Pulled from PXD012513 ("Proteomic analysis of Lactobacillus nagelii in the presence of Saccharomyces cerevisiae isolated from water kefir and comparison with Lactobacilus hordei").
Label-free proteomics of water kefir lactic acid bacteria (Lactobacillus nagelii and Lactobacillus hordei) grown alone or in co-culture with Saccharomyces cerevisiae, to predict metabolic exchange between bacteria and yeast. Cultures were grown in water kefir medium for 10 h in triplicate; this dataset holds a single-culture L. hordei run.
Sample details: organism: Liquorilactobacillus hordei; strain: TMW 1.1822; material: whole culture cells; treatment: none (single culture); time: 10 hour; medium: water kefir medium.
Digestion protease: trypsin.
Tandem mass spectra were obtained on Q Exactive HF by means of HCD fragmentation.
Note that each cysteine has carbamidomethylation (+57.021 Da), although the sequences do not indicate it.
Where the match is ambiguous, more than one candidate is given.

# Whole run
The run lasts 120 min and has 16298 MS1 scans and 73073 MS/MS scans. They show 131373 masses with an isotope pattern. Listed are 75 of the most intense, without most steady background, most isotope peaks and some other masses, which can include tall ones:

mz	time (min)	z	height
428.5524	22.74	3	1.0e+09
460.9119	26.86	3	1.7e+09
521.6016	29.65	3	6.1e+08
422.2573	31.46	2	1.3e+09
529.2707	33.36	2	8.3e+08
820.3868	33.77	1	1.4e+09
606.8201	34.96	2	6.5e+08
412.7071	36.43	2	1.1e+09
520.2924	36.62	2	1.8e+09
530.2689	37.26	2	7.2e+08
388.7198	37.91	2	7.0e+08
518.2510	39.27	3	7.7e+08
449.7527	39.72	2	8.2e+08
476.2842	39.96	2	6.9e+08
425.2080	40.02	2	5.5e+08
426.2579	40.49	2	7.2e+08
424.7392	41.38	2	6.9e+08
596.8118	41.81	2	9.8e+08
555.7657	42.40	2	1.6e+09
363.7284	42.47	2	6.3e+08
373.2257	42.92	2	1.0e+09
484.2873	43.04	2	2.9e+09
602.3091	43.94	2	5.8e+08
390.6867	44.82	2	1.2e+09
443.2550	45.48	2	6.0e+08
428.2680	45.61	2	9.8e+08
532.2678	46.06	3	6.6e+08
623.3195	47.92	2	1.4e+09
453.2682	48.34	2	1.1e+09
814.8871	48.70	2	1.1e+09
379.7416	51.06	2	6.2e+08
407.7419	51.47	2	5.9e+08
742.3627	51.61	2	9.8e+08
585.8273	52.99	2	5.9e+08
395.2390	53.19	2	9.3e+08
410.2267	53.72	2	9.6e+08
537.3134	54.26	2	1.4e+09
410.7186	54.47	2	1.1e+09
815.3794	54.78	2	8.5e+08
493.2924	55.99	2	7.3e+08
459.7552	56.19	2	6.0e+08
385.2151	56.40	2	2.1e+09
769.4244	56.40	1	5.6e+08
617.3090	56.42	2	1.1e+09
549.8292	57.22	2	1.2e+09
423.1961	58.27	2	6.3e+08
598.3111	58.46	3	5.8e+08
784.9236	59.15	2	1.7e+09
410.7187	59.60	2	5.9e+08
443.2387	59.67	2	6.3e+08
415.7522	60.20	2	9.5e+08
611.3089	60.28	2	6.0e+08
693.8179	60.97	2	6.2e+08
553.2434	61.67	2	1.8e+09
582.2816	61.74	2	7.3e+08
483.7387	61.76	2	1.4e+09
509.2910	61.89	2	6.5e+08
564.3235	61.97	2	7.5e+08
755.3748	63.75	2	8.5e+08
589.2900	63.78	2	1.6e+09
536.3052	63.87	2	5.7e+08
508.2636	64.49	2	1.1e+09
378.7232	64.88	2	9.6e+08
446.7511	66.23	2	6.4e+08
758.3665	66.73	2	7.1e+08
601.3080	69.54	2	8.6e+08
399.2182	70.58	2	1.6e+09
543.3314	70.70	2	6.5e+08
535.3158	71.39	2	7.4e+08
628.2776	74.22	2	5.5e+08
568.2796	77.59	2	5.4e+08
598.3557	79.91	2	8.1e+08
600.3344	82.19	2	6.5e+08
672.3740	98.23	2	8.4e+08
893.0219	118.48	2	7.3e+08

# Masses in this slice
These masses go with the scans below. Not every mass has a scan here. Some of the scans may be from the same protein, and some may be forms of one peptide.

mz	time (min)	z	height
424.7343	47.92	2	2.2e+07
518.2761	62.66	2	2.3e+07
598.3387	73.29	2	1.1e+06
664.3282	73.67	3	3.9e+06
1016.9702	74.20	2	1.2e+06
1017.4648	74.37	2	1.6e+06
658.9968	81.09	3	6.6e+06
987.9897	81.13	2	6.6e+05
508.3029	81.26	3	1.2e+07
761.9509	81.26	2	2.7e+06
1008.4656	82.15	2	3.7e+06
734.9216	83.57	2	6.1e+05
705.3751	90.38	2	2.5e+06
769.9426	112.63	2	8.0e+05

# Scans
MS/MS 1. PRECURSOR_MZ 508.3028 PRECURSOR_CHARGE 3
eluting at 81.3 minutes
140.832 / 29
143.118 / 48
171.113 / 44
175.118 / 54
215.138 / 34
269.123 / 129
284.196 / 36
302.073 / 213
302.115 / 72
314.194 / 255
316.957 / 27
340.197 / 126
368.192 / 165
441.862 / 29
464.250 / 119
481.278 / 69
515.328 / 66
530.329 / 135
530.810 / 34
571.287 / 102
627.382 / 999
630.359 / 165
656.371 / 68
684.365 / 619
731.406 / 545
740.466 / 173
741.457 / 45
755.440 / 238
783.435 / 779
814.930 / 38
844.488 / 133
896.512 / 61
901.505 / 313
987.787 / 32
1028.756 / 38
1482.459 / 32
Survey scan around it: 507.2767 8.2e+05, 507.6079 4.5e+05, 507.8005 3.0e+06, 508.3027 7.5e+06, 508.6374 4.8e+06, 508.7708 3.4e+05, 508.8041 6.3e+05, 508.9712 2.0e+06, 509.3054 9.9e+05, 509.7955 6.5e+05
Shortlist: {"IREDGLVLPGNVLK": 0.90}
Fragment matches:
| m/z | ion |
|---|---|
| 143.118 | int(GL-CO) |
| 171.113 | int(GL) |
| 269.123 | int(PGN) |
| 314.194 | y6++ |
| 368.192 | int(PGNV) |
| 481.278 | int(PGNVL) |
| 530.329 | y5 |
| 571.287 | b5 |
| 627.382 | y6 |
| 656.371 | a6 |
| 684.365 | b6 |
| 740.466 | y7 |
| 755.440 | a7 |
| 783.435 | b7 |
| 896.512 | b8 |

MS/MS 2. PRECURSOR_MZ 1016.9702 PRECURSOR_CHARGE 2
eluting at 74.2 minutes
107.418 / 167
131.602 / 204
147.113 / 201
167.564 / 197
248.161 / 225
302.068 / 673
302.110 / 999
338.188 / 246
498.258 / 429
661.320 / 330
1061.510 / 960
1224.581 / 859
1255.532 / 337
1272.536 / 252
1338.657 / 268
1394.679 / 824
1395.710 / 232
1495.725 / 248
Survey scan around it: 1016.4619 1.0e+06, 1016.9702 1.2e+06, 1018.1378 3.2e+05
Shortlist: {"SSTM(ox)NTGLYTAEVYSYTK isolated at M+1": 0.99}
Fragment matches:
| m/z | ion |
|---|---|
| 147.113 | y1 |
| 248.161 | y2 |
| 498.258 | y4 |
| 661.320 | y5 |
| 1061.510 | y9 |
| 1224.581 | y10 |
| 1255.532 | b12-NH3 |
| 1272.536 | b12 |
| 1394.679 | y12 |
| 1495.725 | y13 |

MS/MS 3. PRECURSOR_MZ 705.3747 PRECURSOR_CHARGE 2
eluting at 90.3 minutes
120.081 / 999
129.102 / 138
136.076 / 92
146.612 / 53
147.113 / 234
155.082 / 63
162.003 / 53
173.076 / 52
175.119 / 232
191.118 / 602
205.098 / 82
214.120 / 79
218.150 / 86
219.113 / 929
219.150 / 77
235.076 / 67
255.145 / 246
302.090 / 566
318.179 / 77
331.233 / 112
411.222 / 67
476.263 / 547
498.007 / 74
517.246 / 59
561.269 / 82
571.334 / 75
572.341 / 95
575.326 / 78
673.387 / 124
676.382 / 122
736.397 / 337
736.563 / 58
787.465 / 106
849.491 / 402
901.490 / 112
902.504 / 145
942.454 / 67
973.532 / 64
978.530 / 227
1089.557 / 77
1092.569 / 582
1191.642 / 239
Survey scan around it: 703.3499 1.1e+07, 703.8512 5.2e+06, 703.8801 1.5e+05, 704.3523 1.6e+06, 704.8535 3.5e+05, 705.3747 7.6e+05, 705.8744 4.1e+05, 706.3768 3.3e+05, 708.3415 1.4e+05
Shortlist: {"AFVNEIQNYIAK": 0.99}
Fragment matches:
| m/z | ion |
|---|---|
| 120.081 | imm F |
| 129.102 | y1-H2O |
| 136.076 | imm Y |
| 147.113 | y1 |
| 191.118 | a2 |
| 214.120 | int(VN) |
| 218.150 | y2 |
| 219.113 | b2 |
| 318.179 | b3 |
| 331.233 | y3 |
| 561.269 | b5 |
| 736.397 | y6 |
| 849.491 | y7 |
| 978.530 | y8 |
| 1092.569 | y9 |
| 1191.642 | y10 |

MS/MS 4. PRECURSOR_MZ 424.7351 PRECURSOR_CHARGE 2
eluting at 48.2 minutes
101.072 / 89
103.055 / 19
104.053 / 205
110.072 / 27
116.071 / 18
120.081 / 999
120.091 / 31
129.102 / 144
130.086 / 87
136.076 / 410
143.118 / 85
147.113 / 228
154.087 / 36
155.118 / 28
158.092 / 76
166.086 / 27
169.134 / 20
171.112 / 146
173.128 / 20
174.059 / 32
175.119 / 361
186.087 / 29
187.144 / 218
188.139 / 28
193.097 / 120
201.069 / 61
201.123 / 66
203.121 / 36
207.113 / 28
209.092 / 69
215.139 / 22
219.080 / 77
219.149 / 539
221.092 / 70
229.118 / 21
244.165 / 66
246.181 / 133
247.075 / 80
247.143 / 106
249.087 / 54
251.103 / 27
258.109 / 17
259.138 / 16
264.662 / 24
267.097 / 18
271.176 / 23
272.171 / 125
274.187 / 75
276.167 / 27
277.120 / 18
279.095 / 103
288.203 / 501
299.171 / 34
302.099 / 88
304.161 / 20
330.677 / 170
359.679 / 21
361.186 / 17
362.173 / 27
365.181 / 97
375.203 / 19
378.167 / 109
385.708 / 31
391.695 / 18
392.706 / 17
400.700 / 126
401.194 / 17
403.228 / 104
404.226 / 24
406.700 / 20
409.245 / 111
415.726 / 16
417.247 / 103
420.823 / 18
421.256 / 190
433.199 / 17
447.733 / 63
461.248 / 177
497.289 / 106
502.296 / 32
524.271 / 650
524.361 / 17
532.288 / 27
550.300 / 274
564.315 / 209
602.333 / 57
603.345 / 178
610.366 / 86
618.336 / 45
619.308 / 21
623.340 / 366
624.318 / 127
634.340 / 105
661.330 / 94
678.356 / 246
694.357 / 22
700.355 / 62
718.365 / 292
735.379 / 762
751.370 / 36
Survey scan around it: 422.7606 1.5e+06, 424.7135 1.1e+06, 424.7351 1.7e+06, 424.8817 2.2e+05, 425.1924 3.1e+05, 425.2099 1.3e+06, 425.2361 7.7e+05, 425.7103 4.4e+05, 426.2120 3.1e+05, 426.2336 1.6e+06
Shortlist: {"LGQEFVR": 0.99}
Fragment matches:
| m/z | ion |
|---|---|
| 101.072 | imm Q |
| 120.081 | imm F |
| 143.118 | a2 |
| 158.092 | y1-NH3 |
| 171.112 | b2 |
| 175.119 | y1 |
| 271.176 | a3 |
| 274.187 | y2 |
| 299.171 | b3 |
| 330.677 | y5-H2O++ |
| 359.679 | y6-NH3++ |
| 404.226 | y3-NH3 |
| 415.726 | prec-H2O++ |
| 421.256 | y3 |
| 532.288 | y4-H2O |
| 550.300 | y4 |
| 661.330 | y5-NH3 |
| 678.356 | y5 |
| 735.379 | y6 |

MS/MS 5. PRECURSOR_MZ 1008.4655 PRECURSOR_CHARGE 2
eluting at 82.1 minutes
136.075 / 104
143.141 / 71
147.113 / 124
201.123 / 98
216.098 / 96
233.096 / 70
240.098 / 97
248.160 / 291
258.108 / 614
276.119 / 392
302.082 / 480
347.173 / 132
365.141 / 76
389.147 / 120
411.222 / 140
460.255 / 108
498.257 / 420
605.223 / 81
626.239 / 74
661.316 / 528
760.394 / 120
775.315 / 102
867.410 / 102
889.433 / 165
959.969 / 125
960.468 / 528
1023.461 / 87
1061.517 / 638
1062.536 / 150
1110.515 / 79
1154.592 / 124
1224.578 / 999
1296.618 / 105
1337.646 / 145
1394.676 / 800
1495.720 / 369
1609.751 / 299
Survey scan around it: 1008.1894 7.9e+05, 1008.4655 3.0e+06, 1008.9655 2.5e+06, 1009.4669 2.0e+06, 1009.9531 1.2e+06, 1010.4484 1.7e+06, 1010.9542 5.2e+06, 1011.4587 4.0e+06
Shortlist: {"SSTMNTGLYTAEVYSYTK": 0.99}
Fragment matches:
| m/z | ion |
|---|---|
| 136.075 | imm Y |
| 147.113 | y1 |
| 216.098 | int(NT) |
| 233.096 | int(TM) |
| 248.160 | y2 |
| 258.108 | b3-H2O |
| 276.119 | b3 |
| 389.147 | b4-H2O |
| 411.222 | y3 |
| 498.257 | y4 |
| 605.223 | b6-NH3 |
| 661.316 | y5 |
| 760.394 | y6 |
| 775.315 | b8-NH3 |
| 889.433 | y7 |
| 960.468 | y8 |
| 1061.517 | y9 |
| 1224.578 | y10 |
| 1337.646 | y11 |
| 1394.676 | y12 |
| 1495.720 | y13 |
| 1609.751 | y14 |

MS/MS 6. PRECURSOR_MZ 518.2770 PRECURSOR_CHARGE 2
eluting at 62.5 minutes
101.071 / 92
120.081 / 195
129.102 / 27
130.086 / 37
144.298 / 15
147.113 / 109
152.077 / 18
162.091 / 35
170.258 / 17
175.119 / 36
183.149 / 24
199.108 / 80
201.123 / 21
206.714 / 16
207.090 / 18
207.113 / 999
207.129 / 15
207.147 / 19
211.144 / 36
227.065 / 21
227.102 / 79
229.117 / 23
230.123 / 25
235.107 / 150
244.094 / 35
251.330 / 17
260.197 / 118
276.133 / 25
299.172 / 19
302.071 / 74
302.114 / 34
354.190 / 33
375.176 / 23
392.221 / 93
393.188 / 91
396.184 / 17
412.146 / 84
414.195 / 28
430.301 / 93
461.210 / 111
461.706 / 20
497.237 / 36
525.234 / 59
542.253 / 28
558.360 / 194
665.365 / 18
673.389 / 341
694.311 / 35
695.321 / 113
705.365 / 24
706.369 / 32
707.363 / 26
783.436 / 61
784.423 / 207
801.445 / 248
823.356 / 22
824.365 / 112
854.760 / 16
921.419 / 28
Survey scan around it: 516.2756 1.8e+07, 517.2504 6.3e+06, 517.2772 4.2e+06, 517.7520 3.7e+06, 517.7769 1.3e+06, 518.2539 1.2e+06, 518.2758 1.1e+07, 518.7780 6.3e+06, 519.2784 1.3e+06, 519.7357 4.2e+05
Shortlist: {"SFQDGAGLIK": 0.99}
Fragment matches:
| m/z | ion |
|---|---|
| 101.071 | imm Q |
| 120.081 | imm F |
| 129.102 | y1-H2O |
| 130.086 | y1-NH3 |
| 147.113 | y1 |
| 207.113 | a2 |
| 235.107 | b2 |
| 244.094 | int(QD) |
| 260.197 | y2 |
| 276.133 | int(FQ) |
| 299.172 | int(GAGL) |
| 392.221 | y8-H2O++ |
| 430.301 | y4 |
| 558.360 | y6 |
| 673.389 | y7 |
| 783.436 | y8-H2O |
| 784.423 | y8-NH3 |
| 801.445 | y8 |

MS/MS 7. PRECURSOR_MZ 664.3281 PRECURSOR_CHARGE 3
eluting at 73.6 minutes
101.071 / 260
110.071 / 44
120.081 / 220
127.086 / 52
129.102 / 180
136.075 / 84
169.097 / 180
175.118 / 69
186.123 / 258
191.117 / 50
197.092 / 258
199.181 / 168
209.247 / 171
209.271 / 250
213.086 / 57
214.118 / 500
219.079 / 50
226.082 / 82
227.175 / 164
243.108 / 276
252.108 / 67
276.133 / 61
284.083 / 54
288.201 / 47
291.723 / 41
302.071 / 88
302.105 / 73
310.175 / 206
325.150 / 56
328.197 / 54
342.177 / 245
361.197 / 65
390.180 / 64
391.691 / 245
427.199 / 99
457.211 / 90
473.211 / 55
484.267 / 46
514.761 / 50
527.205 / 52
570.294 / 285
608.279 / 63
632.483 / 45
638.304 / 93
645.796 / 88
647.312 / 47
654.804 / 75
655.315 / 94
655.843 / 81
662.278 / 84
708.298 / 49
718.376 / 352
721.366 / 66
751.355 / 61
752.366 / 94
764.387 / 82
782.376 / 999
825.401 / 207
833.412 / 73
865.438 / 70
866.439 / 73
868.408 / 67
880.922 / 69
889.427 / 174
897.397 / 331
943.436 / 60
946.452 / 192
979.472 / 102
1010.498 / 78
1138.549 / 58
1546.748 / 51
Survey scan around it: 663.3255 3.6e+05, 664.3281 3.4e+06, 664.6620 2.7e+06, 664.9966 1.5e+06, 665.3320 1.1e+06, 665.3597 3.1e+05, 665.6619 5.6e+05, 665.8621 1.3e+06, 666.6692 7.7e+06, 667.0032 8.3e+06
Shortlist: {"VNQFLNHQIDPDLM(ox)YK": 0.99}
Fragment matches:
| m/z | ion |
|---|---|
| 101.071 | imm Q |
| 110.071 | imm H |
| 120.081 | imm F |
| 129.102 | y1-H2O |
| 136.075 | imm Y |
| 186.123 | a2 |
| 197.092 | b2-NH3 |
| 213.086 | int(DP) |
| 214.118 | b2 |
| 243.108 | int(NQ) |
| 252.108 | int(NH) |
| 276.133 | int(QF) |
| 310.175 | y2 |
| 325.150 | b3-NH3 |
| 342.177 | b3 |
| 391.691 | y6++ |
| 457.211 | y3 |
| 570.294 | y4 |
| 638.304 | y10++ |
| 718.376 | y6-CH4SO |
| 782.376 | y6 |
| 825.401 | y13++ |
| 880.922 | y14-NH3++ |
| 889.427 | y14++ |
| 897.397 | y7 |
| 946.452 | y15++ |
| 1138.549 | y9 |

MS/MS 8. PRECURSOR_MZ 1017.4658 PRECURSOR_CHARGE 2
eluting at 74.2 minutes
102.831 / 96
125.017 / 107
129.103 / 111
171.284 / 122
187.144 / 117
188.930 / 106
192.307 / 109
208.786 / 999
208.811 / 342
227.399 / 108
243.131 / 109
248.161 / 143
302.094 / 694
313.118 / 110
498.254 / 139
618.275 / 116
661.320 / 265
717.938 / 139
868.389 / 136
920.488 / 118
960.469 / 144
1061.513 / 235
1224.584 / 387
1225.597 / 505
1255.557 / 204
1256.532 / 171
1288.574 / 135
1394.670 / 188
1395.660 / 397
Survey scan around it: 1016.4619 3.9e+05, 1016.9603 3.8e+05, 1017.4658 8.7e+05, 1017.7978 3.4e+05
Shortlist: {"SSTM(ox)NTGLYTAEVYSYTK isolated at M+2": 0.90}
Fragment matches:
| m/z | ion |
|---|---|
| 129.103 | y1-H2O |
| 248.161 | y2 |
| 498.254 | y4 |
| 661.320 | y5 |
| 960.469 | y8 |
| 1061.513 | y9 |
| 1224.584 | y10 |
| 1225.597 | y10 isotope |
| 1394.670 | y12 |

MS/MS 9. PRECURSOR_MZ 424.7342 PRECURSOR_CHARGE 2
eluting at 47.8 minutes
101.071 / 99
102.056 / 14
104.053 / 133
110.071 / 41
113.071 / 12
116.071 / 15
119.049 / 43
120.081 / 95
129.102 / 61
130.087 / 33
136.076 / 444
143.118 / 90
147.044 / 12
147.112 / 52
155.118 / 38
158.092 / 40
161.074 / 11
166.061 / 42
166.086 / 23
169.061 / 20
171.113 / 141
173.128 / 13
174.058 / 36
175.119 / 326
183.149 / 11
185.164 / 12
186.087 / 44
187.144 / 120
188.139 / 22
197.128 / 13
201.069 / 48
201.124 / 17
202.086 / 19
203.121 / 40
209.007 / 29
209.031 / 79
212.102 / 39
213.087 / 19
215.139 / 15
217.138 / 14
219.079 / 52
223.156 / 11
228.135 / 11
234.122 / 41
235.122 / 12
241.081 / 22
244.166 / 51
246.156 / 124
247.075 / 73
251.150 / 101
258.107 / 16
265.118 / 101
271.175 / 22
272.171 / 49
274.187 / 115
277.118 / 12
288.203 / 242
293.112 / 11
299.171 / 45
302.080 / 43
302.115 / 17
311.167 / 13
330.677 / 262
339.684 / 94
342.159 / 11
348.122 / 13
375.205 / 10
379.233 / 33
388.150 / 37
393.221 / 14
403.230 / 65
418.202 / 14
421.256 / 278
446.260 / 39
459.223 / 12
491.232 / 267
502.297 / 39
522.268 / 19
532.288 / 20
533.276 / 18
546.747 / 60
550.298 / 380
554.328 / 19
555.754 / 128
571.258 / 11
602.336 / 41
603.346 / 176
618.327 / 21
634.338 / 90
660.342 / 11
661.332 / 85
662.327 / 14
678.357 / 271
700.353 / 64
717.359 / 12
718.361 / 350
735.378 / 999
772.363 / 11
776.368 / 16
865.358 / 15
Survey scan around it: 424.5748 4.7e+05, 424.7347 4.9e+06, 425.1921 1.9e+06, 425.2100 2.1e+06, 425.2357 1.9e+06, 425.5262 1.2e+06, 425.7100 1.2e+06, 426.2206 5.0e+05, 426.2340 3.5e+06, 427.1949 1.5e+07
Same precursor as scan 4 and at about the same time. Shared peaks include scan 4's b2, b3, y1, y2, y3, y4, y5 and y6.
Shortlist: {"LGQEFVR": 0.99}
Fragment matches:
| m/z | ion |
|---|---|
| 101.071 | imm Q |
| 102.056 | imm E |
| 120.081 | imm F |
| 143.118 | a2 |
| 158.092 | y1-NH3 |
| 171.113 | b2 |
| 175.119 | y1 |
| 186.087 | int(GQ) |
| 258.107 | int(QE) |
| 271.175 | a3 |
| 274.187 | y2 |
| 277.118 | int(EF) |
| 299.171 | b3 |
| 330.677 | y5-H2O++ |
| 339.684 | y5++ |
| 421.256 | y3 |
| 532.288 | y4-H2O |
| 533.276 | y4-NH3 |
| 550.298 | y4 |
| 660.342 | y5-H2O |
| 661.332 | y5-NH3 |
| 678.357 | y5 |
| 735.378 | y6 |
Further peaks fit a co-eluting peptide: MDTVDLR, 2+, precursor 425.21. Ions: b2 247.075, y2 288.203, b3 348.122, y3 403.230, y4 502.297, y5 603.346

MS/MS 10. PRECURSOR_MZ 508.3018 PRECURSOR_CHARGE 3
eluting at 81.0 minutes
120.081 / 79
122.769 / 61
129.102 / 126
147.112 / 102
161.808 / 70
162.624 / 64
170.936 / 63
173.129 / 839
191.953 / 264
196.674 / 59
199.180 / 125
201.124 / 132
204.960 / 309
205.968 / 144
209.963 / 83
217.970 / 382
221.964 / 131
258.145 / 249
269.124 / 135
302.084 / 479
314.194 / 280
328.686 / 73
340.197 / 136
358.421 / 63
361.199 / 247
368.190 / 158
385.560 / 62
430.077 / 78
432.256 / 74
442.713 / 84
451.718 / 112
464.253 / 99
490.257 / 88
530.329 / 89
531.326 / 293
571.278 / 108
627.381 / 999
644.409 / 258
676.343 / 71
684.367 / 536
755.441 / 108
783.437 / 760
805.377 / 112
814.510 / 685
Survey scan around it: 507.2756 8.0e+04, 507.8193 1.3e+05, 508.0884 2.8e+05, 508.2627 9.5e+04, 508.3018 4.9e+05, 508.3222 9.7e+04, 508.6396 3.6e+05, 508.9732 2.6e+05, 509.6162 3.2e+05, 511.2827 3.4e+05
Same precursor as scan 1 and at about the same time. The peaks in common include scan 1's b5, b6, b7, y5, y6 and y6++.
Shortlist: {"IREDGLVLPGNVLK": 0.90}
Fragment matches:
| m/z | ion |
|---|---|
| 129.102 | y1-H2O |
| 147.112 | y1 |
| 269.124 | int(PGN) |
| 314.194 | y6++ |
| 368.190 | int(PGNV) |
| 530.329 | y5 |
| 571.278 | b5 |
| 627.381 | y6 |
| 684.367 | b6 |
| 755.441 | a7 |
| 783.437 | b7 |

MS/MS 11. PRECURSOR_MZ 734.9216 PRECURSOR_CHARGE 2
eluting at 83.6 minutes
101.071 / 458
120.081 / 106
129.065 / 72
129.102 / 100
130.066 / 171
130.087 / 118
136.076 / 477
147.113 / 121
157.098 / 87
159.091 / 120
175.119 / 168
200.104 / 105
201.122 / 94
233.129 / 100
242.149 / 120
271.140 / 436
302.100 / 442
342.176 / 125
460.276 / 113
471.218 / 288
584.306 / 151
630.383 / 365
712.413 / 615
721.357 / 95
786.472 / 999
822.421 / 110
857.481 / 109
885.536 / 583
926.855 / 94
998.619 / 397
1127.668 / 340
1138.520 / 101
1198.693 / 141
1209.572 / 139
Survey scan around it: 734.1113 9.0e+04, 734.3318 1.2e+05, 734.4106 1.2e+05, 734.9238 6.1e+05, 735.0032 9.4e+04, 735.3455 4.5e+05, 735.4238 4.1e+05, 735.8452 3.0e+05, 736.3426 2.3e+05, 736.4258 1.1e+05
Shortlist: {"AAQAELVGVGIAIEK": 0.99}
Fragment matches:
| m/z | ion |
|---|---|
| 101.071 | imm Q |
| 129.102 | y1-H2O |
| 130.087 | y1-NH3 |
| 147.113 | y1 |
| 157.098 | int(VG) |
| 200.104 | int(AQ) |
| 242.149 | int(GIA) |
| 271.140 | b3 |
| 342.176 | b4 |
| 460.276 | y4 |
| 471.218 | b5 |
| 584.306 | b6 |
| 630.383 | y6 |
| 712.413 | y7-NH3 |
| 786.472 | y8 |
| 822.421 | b9-NH3 |
| 885.536 | y9 |
| 998.619 | y10 |
| 1127.668 | y11 |
| 1198.693 | y12 |

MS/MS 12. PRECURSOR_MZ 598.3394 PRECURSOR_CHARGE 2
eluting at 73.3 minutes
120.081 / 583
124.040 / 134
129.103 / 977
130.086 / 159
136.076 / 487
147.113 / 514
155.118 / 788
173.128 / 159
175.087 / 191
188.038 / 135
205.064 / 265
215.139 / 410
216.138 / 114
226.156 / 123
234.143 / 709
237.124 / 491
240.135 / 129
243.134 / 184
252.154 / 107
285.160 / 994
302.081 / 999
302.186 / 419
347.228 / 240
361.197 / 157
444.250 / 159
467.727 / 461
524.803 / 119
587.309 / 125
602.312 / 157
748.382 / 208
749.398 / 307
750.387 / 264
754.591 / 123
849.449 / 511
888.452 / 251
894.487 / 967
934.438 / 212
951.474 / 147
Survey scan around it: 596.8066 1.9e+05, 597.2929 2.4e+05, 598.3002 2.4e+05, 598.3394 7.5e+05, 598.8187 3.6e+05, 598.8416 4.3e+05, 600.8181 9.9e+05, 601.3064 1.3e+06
Shortlist: no confident match

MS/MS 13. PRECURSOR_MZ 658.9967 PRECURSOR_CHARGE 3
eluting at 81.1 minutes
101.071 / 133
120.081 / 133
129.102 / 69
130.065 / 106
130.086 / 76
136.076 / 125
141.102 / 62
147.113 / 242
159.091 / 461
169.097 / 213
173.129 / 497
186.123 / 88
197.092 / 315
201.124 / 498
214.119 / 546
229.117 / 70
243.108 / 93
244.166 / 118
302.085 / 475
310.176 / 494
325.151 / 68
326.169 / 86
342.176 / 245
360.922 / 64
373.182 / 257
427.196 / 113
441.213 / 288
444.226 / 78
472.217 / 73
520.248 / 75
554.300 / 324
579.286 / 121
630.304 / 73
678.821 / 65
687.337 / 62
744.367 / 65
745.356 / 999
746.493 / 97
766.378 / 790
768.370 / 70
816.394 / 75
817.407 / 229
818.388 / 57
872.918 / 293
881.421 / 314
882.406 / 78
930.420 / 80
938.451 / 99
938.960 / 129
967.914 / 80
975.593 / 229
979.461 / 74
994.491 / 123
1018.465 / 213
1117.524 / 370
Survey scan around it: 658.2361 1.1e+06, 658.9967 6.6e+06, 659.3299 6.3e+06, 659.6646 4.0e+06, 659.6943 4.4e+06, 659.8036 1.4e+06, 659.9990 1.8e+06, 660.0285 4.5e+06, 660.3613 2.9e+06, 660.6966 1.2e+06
Compared with scan 7, the neutral mass is about 15.99 Da lighter. Recurring here: that scan's b2, b3 and y2. Shifted by that mass, divided by the ion's charge: scan 7's y3 to 441.213, y4 to 554.300, y6 to 766.378, y7 to 881.421, y10++ to 630.304.
Shortlist: {"VNQFLNHQIDPDLMYK": 0.99}
Fragment matches:
| m/z | ion |
|---|---|
| 101.071 | imm Q |
| 120.081 | imm F |
| 129.102 | y1-H2O |
| 130.086 | y1-NH3 |
| 136.076 | imm Y |
| 147.113 | y1 |
| 186.123 | a2 |
| 197.092 | b2-NH3 |
| 201.124 | int(ID-CO) |
| 214.119 | b2 |
| 229.117 | int(ID) |
| 243.108 | int(NQ) |
| 310.176 | y2 |
| 325.151 | b3-NH3 |
| 326.169 | int(IDP) |
| 342.176 | b3 |
| 441.213 | y3 |
| 472.217 | b4-NH3 |
| 554.300 | y4 |
| 630.304 | y10++ |
| 678.821 | y11-NH3++ |
| 687.337 | y11++ |
| 766.378 | y6 |
| 817.407 | y13++ |
| 872.918 | y14-NH3++ |
| 881.421 | y7 |
| 938.451 | y15++ |
| 938.960 | y15++ isotope |
| 994.491 | y8 |
Further peaks fit a co-eluting peptide: LLHGIIVTQWAPQSGSNR, 3+, precursor 659.69. Ions: y5 520.248, y7 745.356, b7 746.493, y8 816.394, b9 975.593

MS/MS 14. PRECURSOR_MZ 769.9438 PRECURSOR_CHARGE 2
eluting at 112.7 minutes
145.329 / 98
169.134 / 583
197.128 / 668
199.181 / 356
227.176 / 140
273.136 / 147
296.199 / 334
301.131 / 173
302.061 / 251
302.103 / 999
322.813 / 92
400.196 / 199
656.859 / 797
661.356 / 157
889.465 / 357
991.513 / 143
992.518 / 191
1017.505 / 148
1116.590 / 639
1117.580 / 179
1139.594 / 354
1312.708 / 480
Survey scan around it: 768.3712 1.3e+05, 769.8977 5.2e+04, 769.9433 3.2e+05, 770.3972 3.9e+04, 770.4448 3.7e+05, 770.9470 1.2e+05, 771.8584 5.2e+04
Shortlist: {"ILPVVQDILNSEAK": 0.90}
Fragment matches:
| m/z | ion |
|---|---|
| 169.134 | int(PV-CO) |
| 197.128 | int(PV) |
| 199.181 | a2 |
| 227.176 | b2 |
| 296.199 | int(PVV) |
| 656.859 | y12++ |
| 661.356 | y6 |
| 889.465 | y8 |
| 1017.505 | y9 |
| 1116.590 | y10 |
| 1312.708 | y12 |

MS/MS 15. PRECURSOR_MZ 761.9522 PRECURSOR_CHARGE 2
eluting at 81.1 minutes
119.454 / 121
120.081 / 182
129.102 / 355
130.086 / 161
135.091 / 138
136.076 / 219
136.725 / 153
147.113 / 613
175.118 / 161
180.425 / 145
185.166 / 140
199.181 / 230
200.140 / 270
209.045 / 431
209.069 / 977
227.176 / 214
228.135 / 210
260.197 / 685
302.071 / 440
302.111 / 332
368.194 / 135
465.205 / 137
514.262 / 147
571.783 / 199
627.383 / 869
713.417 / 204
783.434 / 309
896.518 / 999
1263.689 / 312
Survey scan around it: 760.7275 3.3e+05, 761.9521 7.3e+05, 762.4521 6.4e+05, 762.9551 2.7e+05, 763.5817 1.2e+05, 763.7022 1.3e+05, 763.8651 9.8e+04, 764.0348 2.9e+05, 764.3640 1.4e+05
The same neutral mass as scan 1, at another charge and at about the same time. The peaks in common include that scan's b7, b8 and y6.
Shortlist: {"IREDGLVLPGNVLK": 0.90}
Fragment matches:
| m/z | ion |
|---|---|
| 129.102 | y1-H2O |
| 130.086 | y1-NH3 |
| 147.113 | y1 |
| 260.197 | y2 |
| 368.194 | int(PGNV) |
| 514.262 | b4 |
| 627.383 | y6 |
| 783.434 | b7 |
| 896.518 | b8 |

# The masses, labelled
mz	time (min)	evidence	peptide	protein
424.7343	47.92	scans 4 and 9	LGQEFVR	xpt
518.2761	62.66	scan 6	SFQDGAGLIK	xpt
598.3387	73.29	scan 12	unassigned	-
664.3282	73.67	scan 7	VNQFLNHQIDPDLM(ox)YK	xpt
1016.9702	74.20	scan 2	SSTM(ox)NTGLYTAEVYSYTK isolated at M+1	xpt
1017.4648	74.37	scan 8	SSTM(ox)NTGLYTAEVYSYTK isolated at M+2	xpt
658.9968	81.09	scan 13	VNQFLNHQIDPDLMYK	xpt
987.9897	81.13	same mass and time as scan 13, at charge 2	VNQFLNHQIDPDLMYK	xpt
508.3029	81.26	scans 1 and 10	IREDGLVLPGNVLK	xpt
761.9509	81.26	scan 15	IREDGLVLPGNVLK	xpt
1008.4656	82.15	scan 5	SSTMNTGLYTAEVYSYTK	xpt
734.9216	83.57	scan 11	AAQAELVGVGIAIEK	xpt
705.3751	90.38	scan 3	AFVNEIQNYIAK	LysR family transcriptional regulator (A0A3Q8CLJ3)
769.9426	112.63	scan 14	ILPVVQDILNSEAK	LysR family transcriptional regulator (A0A3Q8CLJ3)

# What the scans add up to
- Scans 1, 2, 4, 5, 6, 7, 8, 9, 10, 11, 13 and 15: 6 peptides of Xanthine phosphoribosyltransferase (xpt, A0A3S6QMK0, Liquorilactobacillus hordei). These scans cover residues 8-44, 84-101 and 142-166 of its 195 residues.
- Scans 3 and 14: 2 peptides of LysR family transcriptional regulator (BSQ49_03515, A0A3Q8CLJ3, Liquorilactobacillus hordei). These scans cover residues 64-77 and 277-288 of its 293 residues.